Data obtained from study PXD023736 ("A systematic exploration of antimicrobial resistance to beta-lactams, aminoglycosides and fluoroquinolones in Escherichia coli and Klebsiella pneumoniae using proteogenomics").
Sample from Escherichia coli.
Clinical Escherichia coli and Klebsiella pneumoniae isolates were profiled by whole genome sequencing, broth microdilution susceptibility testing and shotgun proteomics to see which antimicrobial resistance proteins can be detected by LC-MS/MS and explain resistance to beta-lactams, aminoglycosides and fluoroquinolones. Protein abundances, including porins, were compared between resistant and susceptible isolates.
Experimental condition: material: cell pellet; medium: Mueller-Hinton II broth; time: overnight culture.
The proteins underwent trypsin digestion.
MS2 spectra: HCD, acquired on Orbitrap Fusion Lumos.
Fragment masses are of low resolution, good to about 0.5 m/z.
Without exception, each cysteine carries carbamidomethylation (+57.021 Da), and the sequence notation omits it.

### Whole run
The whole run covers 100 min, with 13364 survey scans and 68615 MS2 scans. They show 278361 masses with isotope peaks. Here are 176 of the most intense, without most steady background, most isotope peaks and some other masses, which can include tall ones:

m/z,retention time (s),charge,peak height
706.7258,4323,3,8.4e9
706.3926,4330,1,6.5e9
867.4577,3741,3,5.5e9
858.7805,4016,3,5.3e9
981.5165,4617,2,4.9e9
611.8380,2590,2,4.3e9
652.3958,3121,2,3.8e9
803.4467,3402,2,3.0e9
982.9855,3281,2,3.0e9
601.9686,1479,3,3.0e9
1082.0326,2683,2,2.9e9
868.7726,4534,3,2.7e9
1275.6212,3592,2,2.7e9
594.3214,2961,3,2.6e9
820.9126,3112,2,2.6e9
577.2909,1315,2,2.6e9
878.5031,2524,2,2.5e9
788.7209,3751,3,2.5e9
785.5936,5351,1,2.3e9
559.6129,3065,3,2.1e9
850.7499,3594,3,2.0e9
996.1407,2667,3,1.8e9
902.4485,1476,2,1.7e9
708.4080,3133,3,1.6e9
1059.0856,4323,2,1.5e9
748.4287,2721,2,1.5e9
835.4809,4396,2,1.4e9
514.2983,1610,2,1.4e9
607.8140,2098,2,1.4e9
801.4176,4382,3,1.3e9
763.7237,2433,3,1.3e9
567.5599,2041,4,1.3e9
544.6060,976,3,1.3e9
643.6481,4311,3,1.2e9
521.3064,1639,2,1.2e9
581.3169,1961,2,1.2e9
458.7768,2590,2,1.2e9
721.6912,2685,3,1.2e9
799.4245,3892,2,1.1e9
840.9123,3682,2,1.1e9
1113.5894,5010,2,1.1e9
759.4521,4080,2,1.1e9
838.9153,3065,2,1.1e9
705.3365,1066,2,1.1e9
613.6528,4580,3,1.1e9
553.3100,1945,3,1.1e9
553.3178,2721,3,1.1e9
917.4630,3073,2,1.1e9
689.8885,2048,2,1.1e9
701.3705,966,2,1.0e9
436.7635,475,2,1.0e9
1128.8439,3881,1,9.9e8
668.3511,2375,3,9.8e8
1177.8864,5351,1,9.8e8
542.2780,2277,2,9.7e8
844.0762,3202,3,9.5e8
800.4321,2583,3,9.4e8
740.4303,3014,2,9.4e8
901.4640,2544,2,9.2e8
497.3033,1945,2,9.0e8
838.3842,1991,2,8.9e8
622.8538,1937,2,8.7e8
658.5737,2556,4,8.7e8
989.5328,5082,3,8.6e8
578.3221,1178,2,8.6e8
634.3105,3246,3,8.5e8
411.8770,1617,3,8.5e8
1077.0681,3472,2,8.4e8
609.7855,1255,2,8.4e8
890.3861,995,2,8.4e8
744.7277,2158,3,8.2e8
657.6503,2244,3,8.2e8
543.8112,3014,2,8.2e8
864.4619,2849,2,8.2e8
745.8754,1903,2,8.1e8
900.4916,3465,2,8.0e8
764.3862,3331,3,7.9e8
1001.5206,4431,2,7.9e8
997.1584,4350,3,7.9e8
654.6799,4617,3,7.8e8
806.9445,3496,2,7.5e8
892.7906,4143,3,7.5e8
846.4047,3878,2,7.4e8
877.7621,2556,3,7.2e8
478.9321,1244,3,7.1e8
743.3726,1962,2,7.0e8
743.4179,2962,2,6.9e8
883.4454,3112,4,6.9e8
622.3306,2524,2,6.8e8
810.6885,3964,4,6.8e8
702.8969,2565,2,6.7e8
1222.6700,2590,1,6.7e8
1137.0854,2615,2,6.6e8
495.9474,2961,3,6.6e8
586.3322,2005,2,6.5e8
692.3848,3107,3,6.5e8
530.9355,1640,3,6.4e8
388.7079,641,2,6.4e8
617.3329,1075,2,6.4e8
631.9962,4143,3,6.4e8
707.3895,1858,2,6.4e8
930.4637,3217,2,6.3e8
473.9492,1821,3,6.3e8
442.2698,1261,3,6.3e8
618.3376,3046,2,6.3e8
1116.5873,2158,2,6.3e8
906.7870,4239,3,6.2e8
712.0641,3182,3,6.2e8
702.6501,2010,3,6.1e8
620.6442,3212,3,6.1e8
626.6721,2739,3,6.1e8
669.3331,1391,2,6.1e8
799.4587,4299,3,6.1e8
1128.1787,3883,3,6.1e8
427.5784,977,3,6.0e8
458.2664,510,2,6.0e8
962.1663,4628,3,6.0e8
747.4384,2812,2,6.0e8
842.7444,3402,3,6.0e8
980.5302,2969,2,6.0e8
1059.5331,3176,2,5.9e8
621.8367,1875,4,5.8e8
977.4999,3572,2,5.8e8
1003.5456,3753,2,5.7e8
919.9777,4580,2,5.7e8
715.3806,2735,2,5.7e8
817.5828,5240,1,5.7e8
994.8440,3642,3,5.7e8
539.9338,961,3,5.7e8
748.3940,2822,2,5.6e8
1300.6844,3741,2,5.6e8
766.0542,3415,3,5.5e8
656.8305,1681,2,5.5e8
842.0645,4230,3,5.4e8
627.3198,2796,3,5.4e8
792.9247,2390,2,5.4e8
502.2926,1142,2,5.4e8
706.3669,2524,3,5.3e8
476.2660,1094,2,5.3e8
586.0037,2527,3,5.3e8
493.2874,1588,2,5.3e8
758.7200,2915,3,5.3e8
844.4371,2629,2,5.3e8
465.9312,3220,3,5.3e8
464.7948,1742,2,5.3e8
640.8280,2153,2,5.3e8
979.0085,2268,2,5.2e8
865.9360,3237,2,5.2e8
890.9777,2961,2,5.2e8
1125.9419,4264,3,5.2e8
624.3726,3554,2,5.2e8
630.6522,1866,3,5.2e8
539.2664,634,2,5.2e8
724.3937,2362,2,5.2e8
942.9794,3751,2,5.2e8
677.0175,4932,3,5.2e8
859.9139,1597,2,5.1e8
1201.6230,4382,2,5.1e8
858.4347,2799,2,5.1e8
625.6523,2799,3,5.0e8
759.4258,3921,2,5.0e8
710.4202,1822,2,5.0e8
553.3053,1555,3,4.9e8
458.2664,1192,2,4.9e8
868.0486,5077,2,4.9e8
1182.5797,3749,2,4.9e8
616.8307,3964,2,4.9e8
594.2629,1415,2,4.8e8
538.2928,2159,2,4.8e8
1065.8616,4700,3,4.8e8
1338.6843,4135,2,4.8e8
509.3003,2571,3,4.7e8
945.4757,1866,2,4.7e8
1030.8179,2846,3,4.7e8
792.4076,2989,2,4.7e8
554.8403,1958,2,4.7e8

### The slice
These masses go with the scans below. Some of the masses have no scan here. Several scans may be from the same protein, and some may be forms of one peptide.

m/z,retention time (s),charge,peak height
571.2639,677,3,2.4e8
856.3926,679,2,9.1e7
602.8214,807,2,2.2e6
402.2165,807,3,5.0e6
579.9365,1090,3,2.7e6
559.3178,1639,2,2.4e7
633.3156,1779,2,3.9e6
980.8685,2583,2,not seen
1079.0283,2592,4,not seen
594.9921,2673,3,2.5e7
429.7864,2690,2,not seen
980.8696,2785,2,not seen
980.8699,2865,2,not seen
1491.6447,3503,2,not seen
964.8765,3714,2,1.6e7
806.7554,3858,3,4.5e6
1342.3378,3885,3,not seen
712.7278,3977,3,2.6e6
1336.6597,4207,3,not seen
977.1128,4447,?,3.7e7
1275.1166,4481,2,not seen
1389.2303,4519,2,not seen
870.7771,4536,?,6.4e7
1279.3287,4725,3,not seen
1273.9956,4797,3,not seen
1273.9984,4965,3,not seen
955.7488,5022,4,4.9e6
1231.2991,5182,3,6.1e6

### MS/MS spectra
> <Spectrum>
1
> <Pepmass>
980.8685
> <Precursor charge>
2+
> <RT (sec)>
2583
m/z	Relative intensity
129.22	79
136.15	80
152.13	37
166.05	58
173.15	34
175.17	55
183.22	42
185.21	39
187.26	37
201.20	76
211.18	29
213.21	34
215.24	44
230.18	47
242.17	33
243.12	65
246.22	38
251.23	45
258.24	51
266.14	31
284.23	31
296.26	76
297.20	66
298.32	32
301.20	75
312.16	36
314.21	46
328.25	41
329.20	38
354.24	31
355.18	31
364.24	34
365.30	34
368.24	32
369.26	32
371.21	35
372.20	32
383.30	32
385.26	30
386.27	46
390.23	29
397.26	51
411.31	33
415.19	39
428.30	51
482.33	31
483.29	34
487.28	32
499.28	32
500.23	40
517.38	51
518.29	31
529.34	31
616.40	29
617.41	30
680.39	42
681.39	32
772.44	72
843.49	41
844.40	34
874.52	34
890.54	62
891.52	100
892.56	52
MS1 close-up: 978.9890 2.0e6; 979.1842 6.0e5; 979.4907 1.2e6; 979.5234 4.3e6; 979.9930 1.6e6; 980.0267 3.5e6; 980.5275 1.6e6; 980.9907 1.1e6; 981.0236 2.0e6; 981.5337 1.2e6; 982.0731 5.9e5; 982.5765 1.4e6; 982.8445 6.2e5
Best candidate: NDAADLGAAGGM(ox)GGMGGMGGMM(ox)
Estimated confidence: 0.25
Other candidates: NDAADLGAAGGM(ox)GGMGGMGGM(ox)M (prob. 0.20); NDAADLGAAGGMGGM(ox)GGMGGM(ox)M (prob. 0.15); NDAADLGAAGGMGGM(ox)GGMGGMM(ox) (prob. 0.10)
Assigned peaks (first sequence): b3+ at 301.20, y1+ at 166.05, b2+ at 230.18, y4+ at 411.31, b5+ at 487.28, y3+ at 354.24

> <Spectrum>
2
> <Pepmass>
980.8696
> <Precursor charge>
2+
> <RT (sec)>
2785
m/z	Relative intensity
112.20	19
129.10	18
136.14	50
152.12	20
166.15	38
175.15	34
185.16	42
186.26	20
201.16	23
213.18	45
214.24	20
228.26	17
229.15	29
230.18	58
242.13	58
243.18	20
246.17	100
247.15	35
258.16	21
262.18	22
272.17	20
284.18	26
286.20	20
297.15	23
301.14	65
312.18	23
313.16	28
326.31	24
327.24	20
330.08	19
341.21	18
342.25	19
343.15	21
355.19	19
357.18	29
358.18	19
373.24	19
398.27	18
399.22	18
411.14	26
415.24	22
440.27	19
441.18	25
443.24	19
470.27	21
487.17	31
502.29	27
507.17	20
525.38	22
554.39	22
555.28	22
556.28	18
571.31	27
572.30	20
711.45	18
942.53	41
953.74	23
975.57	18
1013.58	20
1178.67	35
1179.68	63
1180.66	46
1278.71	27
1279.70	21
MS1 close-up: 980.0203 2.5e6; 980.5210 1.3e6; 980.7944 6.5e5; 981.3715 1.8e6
Best candidate: NDAADLGAAGGM(ox)GGMGGMGGM(ox)M
Estimated confidence: 0.15
Other candidates: NDAADLGAAGGMGGM(ox)GGMGGM(ox)M (prob. 0.15); NDAADLGAAGGM(ox)GGMGGMGGMM(ox) (prob. 0.10); NDAADLGAAGGMGGMGGM(ox)GGM(ox)M (prob. 0.10)
Assigned peaks (first sequence): b3+ at 301.14, b2+ at 230.18, b2-NH3+ at 213.18, b5+ at 487.17, b3-NH3+ at 284.18, y4+ at 411.14, y2+ at 297.15, b5-NH3+ at 470.27, b4-NH3+ at 355.19, b8-NH3+ at 711.45

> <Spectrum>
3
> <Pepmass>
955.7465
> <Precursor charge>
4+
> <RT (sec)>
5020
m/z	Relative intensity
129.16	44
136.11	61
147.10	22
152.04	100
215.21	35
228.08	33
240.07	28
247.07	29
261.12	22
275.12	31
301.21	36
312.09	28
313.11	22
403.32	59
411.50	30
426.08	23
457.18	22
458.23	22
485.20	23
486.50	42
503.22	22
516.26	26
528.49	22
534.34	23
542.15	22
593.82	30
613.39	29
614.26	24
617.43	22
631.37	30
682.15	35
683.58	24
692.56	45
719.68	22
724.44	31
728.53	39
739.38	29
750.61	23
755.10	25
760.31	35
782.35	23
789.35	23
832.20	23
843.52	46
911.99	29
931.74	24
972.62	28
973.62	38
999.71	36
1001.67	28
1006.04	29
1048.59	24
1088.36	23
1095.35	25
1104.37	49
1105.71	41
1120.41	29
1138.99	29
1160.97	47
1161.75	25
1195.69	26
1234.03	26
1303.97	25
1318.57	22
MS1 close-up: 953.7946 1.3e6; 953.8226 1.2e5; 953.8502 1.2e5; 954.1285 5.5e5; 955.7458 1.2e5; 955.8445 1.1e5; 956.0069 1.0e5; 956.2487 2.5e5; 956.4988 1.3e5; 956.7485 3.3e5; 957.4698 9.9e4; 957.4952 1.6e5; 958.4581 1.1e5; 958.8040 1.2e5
Best candidate: KAMLQDIATLTGGTVISEEIGM(ox)ELEKATLEDLGQAK
Estimated confidence: 0.90
Assigned peaks: y4+ at 403.32, y20++ at 1104.37, y21++ at 1160.97, y1-H2O+ at 129.16, y7+ at 760.31, b11++ at 593.82, y6+ at 631.37, b22++ at 1138.99, y6-H2O+ or b12-H2O++ at 613.39, b9+ at 972.62, y5+ at 516.26, y17++ at 931.74, b7-H2O+ at 782.35, y1+ at 147.10

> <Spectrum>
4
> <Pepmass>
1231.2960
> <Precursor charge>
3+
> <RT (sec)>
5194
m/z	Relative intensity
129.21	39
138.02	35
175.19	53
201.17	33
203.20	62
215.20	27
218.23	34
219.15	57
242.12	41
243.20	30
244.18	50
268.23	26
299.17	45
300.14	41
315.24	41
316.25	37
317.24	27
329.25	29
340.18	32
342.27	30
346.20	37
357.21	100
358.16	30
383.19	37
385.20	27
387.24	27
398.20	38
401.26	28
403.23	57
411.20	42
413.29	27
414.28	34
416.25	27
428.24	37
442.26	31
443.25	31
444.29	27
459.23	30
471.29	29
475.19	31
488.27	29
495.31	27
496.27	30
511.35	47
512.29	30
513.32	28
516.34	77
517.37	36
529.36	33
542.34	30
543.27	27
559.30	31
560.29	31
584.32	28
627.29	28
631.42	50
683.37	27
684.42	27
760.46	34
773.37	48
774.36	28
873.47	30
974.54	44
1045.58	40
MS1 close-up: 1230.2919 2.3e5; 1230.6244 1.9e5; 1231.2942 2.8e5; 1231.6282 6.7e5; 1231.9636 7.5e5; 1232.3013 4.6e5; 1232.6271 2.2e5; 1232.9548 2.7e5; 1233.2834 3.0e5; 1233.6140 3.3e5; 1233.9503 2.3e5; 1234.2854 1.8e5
Relative to scan 3, the neutral mass is about 128.09 Da lighter. Recurring here: scan 3's y4+, y5+, y6+ and y7+.
Best candidate: AMLQDIATLTGGTVISEEIGM(ox)ELEKATLEDLGQAK
Estimated confidence: 0.90
Assigned peaks: y5+ at 516.34, b2+ at 203.20, y4+ at 403.23, a2+ at 175.19, y6+ at 631.42, y9+ at 974.54, y10+ at 1045.58, y3+ at 346.20, y2+ at 218.23, y7+ at 760.46, b5+ at 559.30, y8+ at 873.47, y3-NH3+ at 329.25, y4-H2O+ at 385.20, a4+ at 416.25

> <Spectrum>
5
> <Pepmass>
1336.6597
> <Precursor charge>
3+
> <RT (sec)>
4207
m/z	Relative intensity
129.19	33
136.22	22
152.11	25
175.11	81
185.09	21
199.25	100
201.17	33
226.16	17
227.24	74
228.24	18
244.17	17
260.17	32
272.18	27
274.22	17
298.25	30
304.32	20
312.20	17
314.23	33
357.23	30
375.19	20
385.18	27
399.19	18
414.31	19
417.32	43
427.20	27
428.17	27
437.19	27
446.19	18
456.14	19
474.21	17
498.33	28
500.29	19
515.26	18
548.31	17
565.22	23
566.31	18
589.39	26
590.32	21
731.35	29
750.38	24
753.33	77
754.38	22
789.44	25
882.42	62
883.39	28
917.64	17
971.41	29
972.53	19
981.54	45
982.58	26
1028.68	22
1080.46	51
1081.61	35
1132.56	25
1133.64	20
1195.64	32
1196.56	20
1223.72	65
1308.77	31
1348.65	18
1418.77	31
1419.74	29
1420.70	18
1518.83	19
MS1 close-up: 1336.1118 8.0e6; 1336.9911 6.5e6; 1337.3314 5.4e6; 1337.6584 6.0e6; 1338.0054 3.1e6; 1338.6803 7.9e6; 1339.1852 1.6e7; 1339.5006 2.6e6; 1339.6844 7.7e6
Best candidate: LIAEAMDKVGKEGVITVEDGTGLQDELDVVEGMQFDR selected as M+1
Estimated confidence: 0.90
Assigned peaks: a2+ at 199.25, y1+ at 175.11, y6+ at 753.33, b2+ at 227.24, y7+ at 882.42, y9+ at 1080.46, y8+ at 981.54, y9+ isotope at 1081.61, y10+ at 1195.64, y11+ at 1308.77, b3+ at 298.25, b9+ at 971.41, b5+ at 498.33, y7+ isotope at 883.39, y3+ at 437.19, y2-H2O+ at 272.18, b4+ at 427.20, y8+ isotope at 982.58, y4+ at 565.22, y6+ isotope at 754.38, b20++ or b10+ at 1028.68, y10+ isotope at 1196.56, y28++ at 1518.83, b9+ isotope at 972.53, y4-NH3+ at 548.31

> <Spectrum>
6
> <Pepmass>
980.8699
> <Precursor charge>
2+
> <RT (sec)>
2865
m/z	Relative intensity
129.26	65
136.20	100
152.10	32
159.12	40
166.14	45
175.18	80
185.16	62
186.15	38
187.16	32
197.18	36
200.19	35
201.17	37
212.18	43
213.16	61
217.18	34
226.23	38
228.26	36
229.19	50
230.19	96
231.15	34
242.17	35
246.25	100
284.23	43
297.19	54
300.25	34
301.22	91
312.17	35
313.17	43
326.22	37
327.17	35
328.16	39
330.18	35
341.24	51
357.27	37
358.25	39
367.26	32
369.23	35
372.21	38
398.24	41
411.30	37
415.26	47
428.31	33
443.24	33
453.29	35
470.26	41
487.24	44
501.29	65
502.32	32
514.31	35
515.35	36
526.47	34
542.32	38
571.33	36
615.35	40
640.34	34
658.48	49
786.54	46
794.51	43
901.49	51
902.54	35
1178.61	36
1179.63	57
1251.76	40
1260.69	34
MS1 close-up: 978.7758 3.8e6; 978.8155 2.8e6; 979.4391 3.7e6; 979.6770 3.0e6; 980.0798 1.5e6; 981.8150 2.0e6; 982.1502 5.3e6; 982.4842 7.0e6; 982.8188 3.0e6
Best candidate: NDAADLGAAGGM(ox)GGMGGMGGMM(ox)
Estimated confidence: 0.40
Other candidates: NDAADLGAAGGM(ox)GGMGGMGGM(ox)M (prob. 0.30); NDAADLGAAGGMGGM(ox)GGMGGM(ox)M (prob. 0.05); NDAADLGAAGGMGGMGGM(ox)GGM(ox)M (prob. 0.05)
Assigned peaks (first sequence): b2+ at 230.19, b3+ at 301.22, b2-NH3+ at 213.16, y2+ at 297.19, y10+ at 901.49, y1+ at 166.14, b5+ at 487.24, b2-H2O+ at 212.18, b5-NH3+ at 470.26, b4+ at 372.21, y5+ at 542.32, y4+ at 411.30, y10+ isotope at 902.54, b7-NH3+ at 640.34

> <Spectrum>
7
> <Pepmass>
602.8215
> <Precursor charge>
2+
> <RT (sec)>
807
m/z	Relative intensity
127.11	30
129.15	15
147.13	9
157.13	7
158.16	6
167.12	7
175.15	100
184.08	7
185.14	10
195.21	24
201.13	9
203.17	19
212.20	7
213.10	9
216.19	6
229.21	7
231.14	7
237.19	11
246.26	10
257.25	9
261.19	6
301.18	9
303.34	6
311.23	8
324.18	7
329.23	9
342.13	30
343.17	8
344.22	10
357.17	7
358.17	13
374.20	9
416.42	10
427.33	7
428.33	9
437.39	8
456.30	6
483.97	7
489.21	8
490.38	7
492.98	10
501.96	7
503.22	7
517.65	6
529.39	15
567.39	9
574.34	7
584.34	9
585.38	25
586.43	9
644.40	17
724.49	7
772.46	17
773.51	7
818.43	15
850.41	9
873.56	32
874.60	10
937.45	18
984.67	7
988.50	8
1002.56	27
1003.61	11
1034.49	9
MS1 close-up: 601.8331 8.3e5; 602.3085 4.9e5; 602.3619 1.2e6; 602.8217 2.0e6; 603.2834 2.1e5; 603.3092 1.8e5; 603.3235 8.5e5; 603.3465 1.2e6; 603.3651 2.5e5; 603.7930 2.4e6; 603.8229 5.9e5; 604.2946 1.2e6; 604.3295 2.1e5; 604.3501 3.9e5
Best candidate: AMETQDIIKR
Estimated confidence: 0.99
Assigned peaks: y1+ or a2+ at 175.15, y7+ at 873.56, y8+ at 1002.56, b2+ at 203.17, y5+ at 644.40, y6+ at 772.46, y4+ at 529.39, y8+ isotope at 1003.61, y8-H2O++ at 492.98, y3+ at 416.42, b2-H2O+ at 185.14, y7+ isotope at 874.60, y9++ at 567.39, y7++ at 437.39, y6+ isotope at 773.51, y1-H2O+ at 157.13, y8++ at 501.96, y8-H2O+ at 984.67, y2+ at 303.34

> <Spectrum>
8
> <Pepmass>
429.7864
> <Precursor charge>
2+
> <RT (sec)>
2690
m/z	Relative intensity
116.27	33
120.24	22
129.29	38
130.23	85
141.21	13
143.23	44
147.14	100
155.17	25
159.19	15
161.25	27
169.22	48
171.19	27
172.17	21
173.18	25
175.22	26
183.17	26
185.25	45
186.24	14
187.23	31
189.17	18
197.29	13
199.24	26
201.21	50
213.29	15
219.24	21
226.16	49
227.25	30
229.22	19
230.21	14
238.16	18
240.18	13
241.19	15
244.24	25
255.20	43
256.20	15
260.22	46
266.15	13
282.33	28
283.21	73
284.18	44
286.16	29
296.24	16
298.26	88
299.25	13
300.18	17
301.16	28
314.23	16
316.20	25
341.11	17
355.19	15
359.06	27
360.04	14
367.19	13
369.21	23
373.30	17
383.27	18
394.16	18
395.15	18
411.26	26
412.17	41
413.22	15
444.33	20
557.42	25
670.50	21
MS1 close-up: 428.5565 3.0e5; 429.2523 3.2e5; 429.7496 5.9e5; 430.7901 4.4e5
Best candidate: STLLALLK
Estimated confidence: 0.90
Assigned peaks: y1+ at 147.14, y2+ at 260.22, b2-H2O+ at 171.19, y5+ at 557.42, y6+ at 670.50, y4+ at 444.33, b2+ at 189.17, y3+ at 373.30, y3-H2O+ at 355.19

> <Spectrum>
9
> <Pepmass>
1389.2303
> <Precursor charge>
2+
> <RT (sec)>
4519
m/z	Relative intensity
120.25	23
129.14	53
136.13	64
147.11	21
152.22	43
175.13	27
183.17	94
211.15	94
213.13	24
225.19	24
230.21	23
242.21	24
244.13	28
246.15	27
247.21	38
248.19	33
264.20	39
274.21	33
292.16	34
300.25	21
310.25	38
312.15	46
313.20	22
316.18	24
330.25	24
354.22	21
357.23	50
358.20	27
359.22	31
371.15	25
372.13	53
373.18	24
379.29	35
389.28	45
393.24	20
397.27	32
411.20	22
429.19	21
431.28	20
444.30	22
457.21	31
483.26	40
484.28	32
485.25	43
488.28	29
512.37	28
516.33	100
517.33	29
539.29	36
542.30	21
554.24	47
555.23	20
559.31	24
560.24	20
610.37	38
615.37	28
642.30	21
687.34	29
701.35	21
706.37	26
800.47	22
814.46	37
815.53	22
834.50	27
Best candidate: KAMLQDIATLTGGTVISEEIGMELEK
Estimated confidence: 0.80
Assigned peaks: b2-NH3+ at 183.17, y1-H2O+ at 129.14, b5-H2O+ at 554.24, y3+ at 389.28, b6+ at 687.34, y6+ at 706.37, y3-H2O+ at 371.15, b4+ at 444.30, b7+ at 800.47, y1+ at 147.11

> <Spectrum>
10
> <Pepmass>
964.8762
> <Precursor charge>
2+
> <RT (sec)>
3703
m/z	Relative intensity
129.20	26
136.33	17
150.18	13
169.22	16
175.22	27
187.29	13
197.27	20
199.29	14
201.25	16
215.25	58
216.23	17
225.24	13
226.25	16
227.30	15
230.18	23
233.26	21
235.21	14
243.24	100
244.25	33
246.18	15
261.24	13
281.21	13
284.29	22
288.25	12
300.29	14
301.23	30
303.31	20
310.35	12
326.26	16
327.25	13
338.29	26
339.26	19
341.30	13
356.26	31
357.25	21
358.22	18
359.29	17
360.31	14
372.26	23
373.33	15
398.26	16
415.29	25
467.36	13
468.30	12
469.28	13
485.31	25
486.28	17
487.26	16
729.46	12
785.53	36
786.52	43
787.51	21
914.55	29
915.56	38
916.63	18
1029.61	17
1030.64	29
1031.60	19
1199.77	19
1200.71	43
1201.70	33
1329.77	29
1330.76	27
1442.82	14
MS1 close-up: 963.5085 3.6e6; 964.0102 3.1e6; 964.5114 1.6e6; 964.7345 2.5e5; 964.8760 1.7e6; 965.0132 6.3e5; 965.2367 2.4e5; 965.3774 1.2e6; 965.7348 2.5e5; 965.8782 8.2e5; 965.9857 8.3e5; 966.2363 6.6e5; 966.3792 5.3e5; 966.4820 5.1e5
Best candidate: NDAADLGAAGGMGGMGGMGGMM
Estimated confidence: 0.90
Assigned peaks: b3+ at 301.23, y3+ at 338.29, b2+ at 230.18, b4+ at 372.26, b3-NH3+ at 284.29, b5+ at 487.26, y17+ at 1442.82, b5-H2O+ at 469.28, y2+ at 281.21, y1+ at 150.18

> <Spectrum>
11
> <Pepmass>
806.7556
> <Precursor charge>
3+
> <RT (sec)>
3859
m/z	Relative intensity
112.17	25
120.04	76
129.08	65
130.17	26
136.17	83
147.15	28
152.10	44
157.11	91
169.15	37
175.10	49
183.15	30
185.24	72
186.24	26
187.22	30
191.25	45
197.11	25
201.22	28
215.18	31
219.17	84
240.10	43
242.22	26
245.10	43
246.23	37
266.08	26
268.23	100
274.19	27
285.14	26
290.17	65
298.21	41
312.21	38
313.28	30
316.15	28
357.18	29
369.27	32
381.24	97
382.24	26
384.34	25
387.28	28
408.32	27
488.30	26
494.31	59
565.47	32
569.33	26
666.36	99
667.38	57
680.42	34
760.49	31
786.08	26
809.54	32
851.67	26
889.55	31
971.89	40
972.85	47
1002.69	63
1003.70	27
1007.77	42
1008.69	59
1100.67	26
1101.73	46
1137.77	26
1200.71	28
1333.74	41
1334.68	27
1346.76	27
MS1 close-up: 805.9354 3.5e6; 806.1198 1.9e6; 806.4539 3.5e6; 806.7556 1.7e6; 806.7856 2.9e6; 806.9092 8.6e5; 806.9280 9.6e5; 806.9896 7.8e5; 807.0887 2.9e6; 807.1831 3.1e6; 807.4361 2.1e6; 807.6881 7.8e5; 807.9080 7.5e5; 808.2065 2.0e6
Best candidate: no reliable match

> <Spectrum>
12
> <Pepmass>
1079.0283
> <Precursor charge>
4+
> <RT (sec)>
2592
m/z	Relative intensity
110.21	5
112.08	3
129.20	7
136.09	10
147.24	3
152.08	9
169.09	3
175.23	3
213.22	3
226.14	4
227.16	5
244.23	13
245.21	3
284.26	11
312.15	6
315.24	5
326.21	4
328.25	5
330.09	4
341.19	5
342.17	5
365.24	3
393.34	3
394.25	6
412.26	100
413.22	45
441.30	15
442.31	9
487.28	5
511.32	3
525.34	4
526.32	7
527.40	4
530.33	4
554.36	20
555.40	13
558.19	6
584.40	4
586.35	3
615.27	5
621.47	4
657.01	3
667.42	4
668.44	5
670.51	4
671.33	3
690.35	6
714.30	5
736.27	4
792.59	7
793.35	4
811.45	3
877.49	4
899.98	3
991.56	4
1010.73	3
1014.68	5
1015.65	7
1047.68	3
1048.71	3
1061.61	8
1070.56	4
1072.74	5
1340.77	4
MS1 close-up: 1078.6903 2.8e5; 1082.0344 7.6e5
Best candidate: GYEHAGVYNPEGVGGTHVMYVLHHADQPELYHGLPKDPK selected as M+1
Estimated confidence: 0.85
Assigned peaks: y2+ or b4++ at 244.23, Y immonium at 136.09, y1-H2O+ at 129.20, b5+ at 558.19, b6+ at 615.27, b7+ at 714.30, y3-NH3+ at 342.17, y2-NH3+ at 227.16, H immonium at 110.21, y3-H2O+ at 341.19, b10-H2O+ at 1070.56, b8+ at 877.49, y2-H2O+ at 226.14, y1+ at 147.24

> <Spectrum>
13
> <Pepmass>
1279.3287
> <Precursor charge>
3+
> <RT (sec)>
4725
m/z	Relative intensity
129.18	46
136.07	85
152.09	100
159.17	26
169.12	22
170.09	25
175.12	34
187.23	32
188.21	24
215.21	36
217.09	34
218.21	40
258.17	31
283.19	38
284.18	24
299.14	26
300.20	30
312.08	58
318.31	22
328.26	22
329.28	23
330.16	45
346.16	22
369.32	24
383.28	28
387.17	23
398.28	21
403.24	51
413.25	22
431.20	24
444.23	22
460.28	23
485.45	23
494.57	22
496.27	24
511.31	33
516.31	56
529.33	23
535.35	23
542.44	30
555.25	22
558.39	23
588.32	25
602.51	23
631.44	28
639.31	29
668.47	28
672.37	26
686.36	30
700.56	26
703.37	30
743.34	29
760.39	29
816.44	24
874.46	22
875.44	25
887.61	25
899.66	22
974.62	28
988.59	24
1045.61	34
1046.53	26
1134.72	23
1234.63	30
Relative to scan 3, this peptide measures about 16.01 Da heavier. Shared peaks include that scan's y4+, y5+, y6+ and y7+.
Best candidate: KAM(ox)LQDIATLTGGTVISEEIGM(ox)ELEKATLEDLGQAK
Estimated confidence: 0.90
Assigned peaks: y5+ at 516.31, y4+ at 403.24, y1-H2O+ at 129.18, b3-NH3+ at 330.16, y2+ at 218.21, y10+ at 1045.61, b6-NH3+ at 686.36, b6+ at 703.37, y7-NH3+ at 743.34, y7+ at 760.39, y6+ at 631.44, y9+ at 974.62, y10+ isotope at 1046.53, b5+ at 588.32, b8+ at 887.61, b7+ at 816.44, b3-H2O+ or y3-NH3+ at 329.28, b4+ at 460.28, y3+ at 346.16, b8++ at 444.23, y3-H2O+ at 328.26

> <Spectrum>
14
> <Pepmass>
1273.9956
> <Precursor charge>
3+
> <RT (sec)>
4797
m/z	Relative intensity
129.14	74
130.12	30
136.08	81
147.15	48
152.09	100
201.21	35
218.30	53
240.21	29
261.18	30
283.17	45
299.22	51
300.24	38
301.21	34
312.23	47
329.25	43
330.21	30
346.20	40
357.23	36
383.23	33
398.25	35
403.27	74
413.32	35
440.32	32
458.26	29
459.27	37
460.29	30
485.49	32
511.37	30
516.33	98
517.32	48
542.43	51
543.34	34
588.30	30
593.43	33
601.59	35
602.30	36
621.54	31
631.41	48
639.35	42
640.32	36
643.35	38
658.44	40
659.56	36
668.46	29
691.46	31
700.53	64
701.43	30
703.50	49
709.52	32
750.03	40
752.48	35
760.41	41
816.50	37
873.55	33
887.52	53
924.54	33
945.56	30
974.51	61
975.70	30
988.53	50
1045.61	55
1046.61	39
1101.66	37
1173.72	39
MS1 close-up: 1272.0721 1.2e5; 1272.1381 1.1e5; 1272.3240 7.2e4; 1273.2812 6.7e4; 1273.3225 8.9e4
Same neutral mass as scan 3, at another charge, but 4 min earlier. A modification may sit on another residue here, which would move the fragments between the two sites. The peaks in common include scan 3's y1+, y4+, y5+, y6+ and y7+.
Best candidate: KAM(ox)LQDIATLTGGTVISEEIGMELEKATLEDLGQAK
Estimated confidence: 0.99
Assigned peaks: y5+ at 516.33, y4+ at 403.27, y1-H2O+ at 129.14, y9+ at 974.51, y10+ at 1045.61, b8+ at 887.52, y2+ at 218.30, y6+ at 631.41, y1+ at 147.15, b3-H2O+ or y3-NH3+ at 329.25, y7+ at 760.41, y3+ at 346.20, y11+ at 1173.72, y10+ isotope at 1046.61, b7+ at 816.50, b10+ at 1101.66, y8+ at 873.55, b14++ at 709.52, b5+ at 588.30, y9+ isotope at 975.70

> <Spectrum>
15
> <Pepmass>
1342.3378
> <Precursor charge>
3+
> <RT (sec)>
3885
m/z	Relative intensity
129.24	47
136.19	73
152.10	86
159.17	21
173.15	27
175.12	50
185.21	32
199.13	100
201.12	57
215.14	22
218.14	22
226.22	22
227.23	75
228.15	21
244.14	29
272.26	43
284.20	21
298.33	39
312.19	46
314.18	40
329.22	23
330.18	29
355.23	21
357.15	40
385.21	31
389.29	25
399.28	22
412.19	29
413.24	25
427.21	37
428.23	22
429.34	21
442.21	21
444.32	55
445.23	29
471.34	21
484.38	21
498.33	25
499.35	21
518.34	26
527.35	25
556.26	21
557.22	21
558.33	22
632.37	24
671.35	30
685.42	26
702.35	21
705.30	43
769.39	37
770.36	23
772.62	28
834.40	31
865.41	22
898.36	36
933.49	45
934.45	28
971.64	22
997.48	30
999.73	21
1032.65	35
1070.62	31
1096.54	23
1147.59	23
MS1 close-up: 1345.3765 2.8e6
Best candidate: LIAEAMDKVGKEGVITVEDGTGLQDELDVVEGM(ox)QFDR selected as M+2
Estimated confidence: 0.85
Assigned peaks: a2+ at 199.13, b2+ at 227.23, y1+ at 175.12, b3+ at 298.33, y6+ at 769.39, b4+ at 427.21, y7+ at 898.36, y19++ at 1070.62, y6++ at 385.21, y8+ at 997.48, b5+ at 498.33, y6+ isotope at 770.36, y9+ at 1096.54, a4+ at 399.28, b9+ at 971.64

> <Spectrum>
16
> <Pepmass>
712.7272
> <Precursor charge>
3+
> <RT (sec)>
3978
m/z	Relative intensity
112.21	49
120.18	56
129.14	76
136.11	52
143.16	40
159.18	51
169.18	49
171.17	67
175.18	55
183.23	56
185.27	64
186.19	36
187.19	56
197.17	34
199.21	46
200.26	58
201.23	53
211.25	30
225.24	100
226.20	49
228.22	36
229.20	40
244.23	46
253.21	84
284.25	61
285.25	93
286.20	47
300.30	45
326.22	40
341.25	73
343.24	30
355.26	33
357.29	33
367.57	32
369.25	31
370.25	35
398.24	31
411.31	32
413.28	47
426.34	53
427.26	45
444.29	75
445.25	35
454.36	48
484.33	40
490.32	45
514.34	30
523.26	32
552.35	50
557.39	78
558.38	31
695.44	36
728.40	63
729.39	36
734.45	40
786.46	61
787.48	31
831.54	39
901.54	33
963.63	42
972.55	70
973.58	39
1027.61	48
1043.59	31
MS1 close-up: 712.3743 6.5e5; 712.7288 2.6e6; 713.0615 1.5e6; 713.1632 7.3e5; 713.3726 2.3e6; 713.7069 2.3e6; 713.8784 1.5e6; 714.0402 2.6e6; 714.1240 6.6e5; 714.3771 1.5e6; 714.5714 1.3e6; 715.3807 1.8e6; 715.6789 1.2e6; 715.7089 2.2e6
Best candidate: GLNIPQDISLISVNDIPTAR
Estimated confidence: 0.90
Assigned peaks: b3+ at 285.25, y5+ at 557.39, y4+ at 444.29, y9+ at 972.55, b2+ at 171.17, y7+ at 786.46, y1+ at 175.18, a2+ at 143.16, y9+ isotope at 973.58, y2-H2O+ at 228.22, b4+ at 398.24, y5+ isotope at 558.38, y7+ isotope at 787.48

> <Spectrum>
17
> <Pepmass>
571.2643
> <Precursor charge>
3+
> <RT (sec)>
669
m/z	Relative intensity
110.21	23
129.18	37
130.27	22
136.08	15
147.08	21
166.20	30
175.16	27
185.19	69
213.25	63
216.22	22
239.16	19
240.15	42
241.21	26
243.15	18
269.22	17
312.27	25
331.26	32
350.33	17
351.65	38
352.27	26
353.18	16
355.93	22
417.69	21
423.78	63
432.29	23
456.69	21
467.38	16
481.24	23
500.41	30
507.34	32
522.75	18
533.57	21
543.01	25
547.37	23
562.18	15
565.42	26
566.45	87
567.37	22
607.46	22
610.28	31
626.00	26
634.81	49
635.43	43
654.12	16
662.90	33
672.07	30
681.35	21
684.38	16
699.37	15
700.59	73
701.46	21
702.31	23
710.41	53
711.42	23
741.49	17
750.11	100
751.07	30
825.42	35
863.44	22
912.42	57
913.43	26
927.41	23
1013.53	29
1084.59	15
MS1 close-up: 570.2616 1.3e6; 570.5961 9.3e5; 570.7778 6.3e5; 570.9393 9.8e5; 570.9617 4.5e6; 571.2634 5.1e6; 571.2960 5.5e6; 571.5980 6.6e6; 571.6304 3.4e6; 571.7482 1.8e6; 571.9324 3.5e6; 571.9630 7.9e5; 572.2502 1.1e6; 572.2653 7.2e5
Best candidate: QQIEEATSDYDREK
Estimated confidence: 0.99
Assigned peaks: y7+ at 912.42, y5+ at 710.41, b2-NH3+ at 240.15, y1-H2O+ or b2++ at 129.18, y6+ at 825.42, y8++ at 507.34, b5-H2O+ at 610.28, y11++ at 672.07, y8+ at 1013.53, b3-H2O+ at 352.27, parent-H2O+++ at 565.42, y7+ isotope at 913.43, y9++ at 543.01, y3+ at 432.29, y4+ at 547.37, y5+ isotope at 711.42, b4-H2O+ at 481.24, y5++ at 355.93, y10++ at 607.46, y7++ at 456.69, y1+ at 147.08, b6-H2O+ at 681.35, b2-H2O+ at 239.16, y9+ at 1084.59, Y immonium at 136.08, b6+ at 699.37

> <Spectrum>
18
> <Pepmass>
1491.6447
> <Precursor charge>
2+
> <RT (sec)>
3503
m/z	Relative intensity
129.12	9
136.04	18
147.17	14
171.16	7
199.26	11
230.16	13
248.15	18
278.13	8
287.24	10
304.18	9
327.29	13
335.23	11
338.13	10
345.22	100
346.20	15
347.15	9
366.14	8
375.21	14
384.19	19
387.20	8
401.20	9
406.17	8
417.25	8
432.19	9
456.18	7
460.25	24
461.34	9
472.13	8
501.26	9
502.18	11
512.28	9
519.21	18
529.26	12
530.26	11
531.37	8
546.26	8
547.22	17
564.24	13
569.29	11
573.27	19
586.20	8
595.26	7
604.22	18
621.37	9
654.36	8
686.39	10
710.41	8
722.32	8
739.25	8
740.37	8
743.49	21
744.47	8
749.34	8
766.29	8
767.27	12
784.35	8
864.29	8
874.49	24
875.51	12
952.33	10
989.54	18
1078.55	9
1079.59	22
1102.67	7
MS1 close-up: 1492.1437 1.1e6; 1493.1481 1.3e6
Best candidate: GGDGNYGYNAATEEYGNM(ox)IDMGILDPTK
Estimated confidence: 0.99
Assigned peaks: y3+ at 345.22, y4+ at 460.25, y8+ at 874.49, y7+ at 743.49, y5+ at 573.27, b5-NH3+ at 384.19, Y immonium at 136.04, b7-NH3+ at 604.22, y9+ at 989.54, y2+ at 248.15, b6-NH3+ at 547.22, y1+ at 147.17, b3+ or y2-H2O+ at 230.16, b6+ at 564.24, b8-NH3+ at 767.27, y8+ isotope at 875.51, y6+ at 686.39, b4+ at 287.24, b10-NH3+ at 952.33, y4+ isotope at 461.34, b5+ at 401.20, y1-H2O+ at 129.12, b7+ at 621.37, y7+ isotope at 744.47, b8-H2O+ at 766.29, b8+ at 784.35, b6-H2O+ at 546.26, y10+ at 1102.67

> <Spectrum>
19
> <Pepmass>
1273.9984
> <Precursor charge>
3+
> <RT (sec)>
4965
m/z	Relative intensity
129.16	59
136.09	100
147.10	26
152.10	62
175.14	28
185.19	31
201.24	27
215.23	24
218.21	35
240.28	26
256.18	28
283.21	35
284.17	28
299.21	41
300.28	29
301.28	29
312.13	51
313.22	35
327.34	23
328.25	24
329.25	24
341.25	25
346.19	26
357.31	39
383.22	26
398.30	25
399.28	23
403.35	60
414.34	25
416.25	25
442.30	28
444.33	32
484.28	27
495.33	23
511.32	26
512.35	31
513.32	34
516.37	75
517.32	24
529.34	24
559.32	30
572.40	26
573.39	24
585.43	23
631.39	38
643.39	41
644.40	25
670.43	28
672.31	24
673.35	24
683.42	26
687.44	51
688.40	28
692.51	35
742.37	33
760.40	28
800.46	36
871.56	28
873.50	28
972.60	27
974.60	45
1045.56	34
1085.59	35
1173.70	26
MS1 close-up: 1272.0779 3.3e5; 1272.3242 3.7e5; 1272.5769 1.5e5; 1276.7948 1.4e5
The same precursor as scan 14, but 3 min later. A modification may sit on another residue here, which would move the fragments between the two sites. Shared peaks include that scan's y4+, y5+, y6+, y7+, y8+, y9+, y10+ and y11+.
Best candidate: KAMLQDIATLTGGTVISEEIGM(ox)ELEKATLEDLGQAK
Estimated confidence: 0.99
Assigned peaks: y5+ at 516.37, y4+ at 403.35, y1-H2O+ at 129.16, b6+ at 687.44, y9+ at 974.60, y6+ at 631.39, b7+ at 800.46, b10+ at 1085.59, y2+ at 218.21, y10+ at 1045.56, b4+ at 444.33, y7+ at 760.40, y8+ at 873.50, b6-NH3+ at 670.43, b8+ at 871.56, b6+ isotope at 688.40, y2-NH3+ at 201.24, b9+ at 972.60, y1+ at 147.10, b5+ at 572.40, y11+ at 1173.70, y3+ at 346.19, y3-H2O+ at 328.25, y5+ isotope at 517.32

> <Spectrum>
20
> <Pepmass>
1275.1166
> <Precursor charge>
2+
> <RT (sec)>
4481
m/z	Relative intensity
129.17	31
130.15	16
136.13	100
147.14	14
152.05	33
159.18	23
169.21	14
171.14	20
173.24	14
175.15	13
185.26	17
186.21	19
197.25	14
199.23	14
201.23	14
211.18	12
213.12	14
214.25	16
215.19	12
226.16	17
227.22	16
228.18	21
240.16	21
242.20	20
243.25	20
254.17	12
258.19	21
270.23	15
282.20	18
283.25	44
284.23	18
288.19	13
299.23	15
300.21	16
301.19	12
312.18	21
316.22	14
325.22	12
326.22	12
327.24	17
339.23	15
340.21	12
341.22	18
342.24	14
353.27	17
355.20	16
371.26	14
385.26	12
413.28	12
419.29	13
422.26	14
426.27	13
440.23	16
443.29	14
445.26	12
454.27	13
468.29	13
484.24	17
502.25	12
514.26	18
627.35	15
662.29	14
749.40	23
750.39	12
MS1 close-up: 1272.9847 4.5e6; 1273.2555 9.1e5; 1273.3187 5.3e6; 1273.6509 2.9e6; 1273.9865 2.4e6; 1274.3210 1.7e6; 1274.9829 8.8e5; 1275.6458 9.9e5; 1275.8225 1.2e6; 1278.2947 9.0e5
Best candidate: unknown

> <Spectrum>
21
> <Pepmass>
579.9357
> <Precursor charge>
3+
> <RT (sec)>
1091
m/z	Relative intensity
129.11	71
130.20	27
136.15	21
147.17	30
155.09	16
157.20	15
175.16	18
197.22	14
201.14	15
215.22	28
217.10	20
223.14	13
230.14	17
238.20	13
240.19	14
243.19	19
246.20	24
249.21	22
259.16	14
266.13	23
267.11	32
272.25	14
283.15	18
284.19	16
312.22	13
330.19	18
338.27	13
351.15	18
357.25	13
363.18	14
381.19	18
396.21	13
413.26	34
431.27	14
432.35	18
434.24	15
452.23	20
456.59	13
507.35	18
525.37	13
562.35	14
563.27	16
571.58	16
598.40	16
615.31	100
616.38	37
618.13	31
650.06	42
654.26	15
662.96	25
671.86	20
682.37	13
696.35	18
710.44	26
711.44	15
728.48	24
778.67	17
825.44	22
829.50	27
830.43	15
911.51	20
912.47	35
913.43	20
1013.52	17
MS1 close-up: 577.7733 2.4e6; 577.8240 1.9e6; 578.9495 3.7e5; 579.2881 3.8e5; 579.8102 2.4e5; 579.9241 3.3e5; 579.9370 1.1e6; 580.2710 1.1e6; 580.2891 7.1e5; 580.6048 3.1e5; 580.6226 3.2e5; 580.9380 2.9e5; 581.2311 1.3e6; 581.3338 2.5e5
Against scan 17, this peptide measures about 26.01 Da heavier. Shared peaks include scan 17's y1+, y3+, y5+, y6+, y7+, y8+ and y11++.
Best candidate: (+26)-QQIEEATSDYDREK
Estimated confidence: 0.90
Assigned peaks: y1-H2O+ at 129.11, y7+ at 912.47, y6++ at 413.26, y1+ at 147.17, y5+ at 710.44, y12++ at 728.48, b2-NH3+ at 266.13, y6+ at 825.44, Y immonium at 136.15, y11++ at 671.86, y3+ at 432.35, b4-H2O+ or y8++ at 507.35, b2+ at 283.15, y8+ at 1013.52, b1+ at 155.09, y5+ isotope at 711.44, y2-NH3+ at 259.16, b4+ at 525.37, b3+ at 396.21

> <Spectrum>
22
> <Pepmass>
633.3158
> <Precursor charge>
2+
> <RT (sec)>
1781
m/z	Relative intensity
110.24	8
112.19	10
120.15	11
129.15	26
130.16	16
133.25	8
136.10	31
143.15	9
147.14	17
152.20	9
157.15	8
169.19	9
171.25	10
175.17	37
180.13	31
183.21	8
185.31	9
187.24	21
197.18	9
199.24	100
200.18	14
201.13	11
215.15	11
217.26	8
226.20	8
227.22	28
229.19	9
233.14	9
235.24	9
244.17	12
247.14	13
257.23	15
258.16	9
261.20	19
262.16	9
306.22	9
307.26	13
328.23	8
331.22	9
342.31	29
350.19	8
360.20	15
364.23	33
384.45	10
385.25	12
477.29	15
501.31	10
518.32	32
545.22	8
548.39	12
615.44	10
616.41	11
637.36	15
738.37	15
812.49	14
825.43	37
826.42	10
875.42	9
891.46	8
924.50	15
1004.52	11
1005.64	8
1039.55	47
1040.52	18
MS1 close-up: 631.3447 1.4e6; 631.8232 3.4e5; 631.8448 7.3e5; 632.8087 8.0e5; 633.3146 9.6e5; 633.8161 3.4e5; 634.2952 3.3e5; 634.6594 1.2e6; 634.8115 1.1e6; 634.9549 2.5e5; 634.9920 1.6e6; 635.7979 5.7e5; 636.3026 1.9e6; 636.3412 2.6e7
Best candidate: LIDVSTCIGCK
Estimated confidence: 0.99
Assigned peaks: a2+ at 199.24, y9+ at 1039.55, y7+ at 825.43, y3+ at 364.23, b3+ at 342.31, b2+ at 227.22, y1-H2O+ at 129.15, y9+ isotope at 1040.52, y1+ at 147.14, y5+ at 637.36, y6+ at 738.37, y8+ at 924.50, y4+ at 477.29, y2+ at 307.26, y7+ isotope at 826.42

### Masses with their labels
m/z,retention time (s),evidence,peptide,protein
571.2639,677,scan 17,QQIEEATSDYDREK,groEL
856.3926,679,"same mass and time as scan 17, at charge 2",QQIEEATSDYDREK,groEL
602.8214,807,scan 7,AMETQDIIKR,fdnH
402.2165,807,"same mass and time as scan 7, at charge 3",AMETQDIIKR,fdnH
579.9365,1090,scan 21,(+26)-QQIEEATSDYDREK,groEL
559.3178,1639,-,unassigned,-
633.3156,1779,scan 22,LIDVSTCIGCK,fdnH
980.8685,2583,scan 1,NDAADLGAAGGM(ox)GGMGGMGGMM(ox) (only a guess),"groEL, if the peptide is right"
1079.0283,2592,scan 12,GYEHAGVYNPEGVGGTHVMYVLHHADQPELYHGLPKDPK selected as M+1,fdnH
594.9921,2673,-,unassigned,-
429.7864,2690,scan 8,STLLALLK,-
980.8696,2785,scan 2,NDAADLGAAGGM(ox)GGMGGMGGM(ox)M (only a guess),"groEL, if the peptide is right"
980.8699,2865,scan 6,NDAADLGAAGGM(ox)GGMGGMGGMM(ox) (only a guess),"groEL, if the peptide is right"
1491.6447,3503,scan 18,GGDGNYGYNAATEEYGNM(ox)IDMGILDPTK,groEL
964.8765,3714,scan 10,NDAADLGAAGGMGGMGGMGGMM,groEL
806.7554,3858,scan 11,unassigned,-
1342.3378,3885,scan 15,LIAEAMDKVGKEGVITVEDGTGLQDELDVVEGM(ox)QFDR selected as M+2,groEL
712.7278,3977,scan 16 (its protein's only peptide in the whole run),GLNIPQDISLISVNDIPTAR,ebgR (rests on one peptide)
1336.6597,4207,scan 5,LIAEAMDKVGKEGVITVEDGTGLQDELDVVEGMQFDR selected as M+1,groEL
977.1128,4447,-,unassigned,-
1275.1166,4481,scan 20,unassigned,-
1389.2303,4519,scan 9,KAMLQDIATLTGGTVISEEIGMELEK (uncertain),"groEL, if the peptide is right"
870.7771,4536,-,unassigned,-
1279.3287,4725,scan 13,KAM(ox)LQDIATLTGGTVISEEIGM(ox)ELEKATLEDLGQAK,groEL
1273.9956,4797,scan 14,KAM(ox)LQDIATLTGGTVISEEIGMELEKATLEDLGQAK,groEL
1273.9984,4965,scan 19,KAMLQDIATLTGGTVISEEIGM(ox)ELEKATLEDLGQAK,groEL
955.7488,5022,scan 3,KAMLQDIATLTGGTVISEEIGM(ox)ELEKATLEDLGQAK,groEL
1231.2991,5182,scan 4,AMLQDIATLTGGTVISEEIGM(ox)ELEKATLEDLGQAK,groEL

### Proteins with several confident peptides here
- Scans 3, 4, 5, 10, 13, 14, 15, 17, 18, 19 and 21: 6 peptides of Chaperonin GroEL (groEL, P0A6F7). These scans cover residues 161-197, 286-321, 351-364, 471-498 and 527-548 of its 548 residues. Scans 1, 2, 6 and 9 may belong here too.
- Scans 7, 12 and 22: 3 peptides of Formate dehydrogenase, nitrate-inducible, iron-sulfur subunit (fdnH, P0AAJ3). These scans cover residues 2-11, 33-43 and 207-245 of its 294 residues.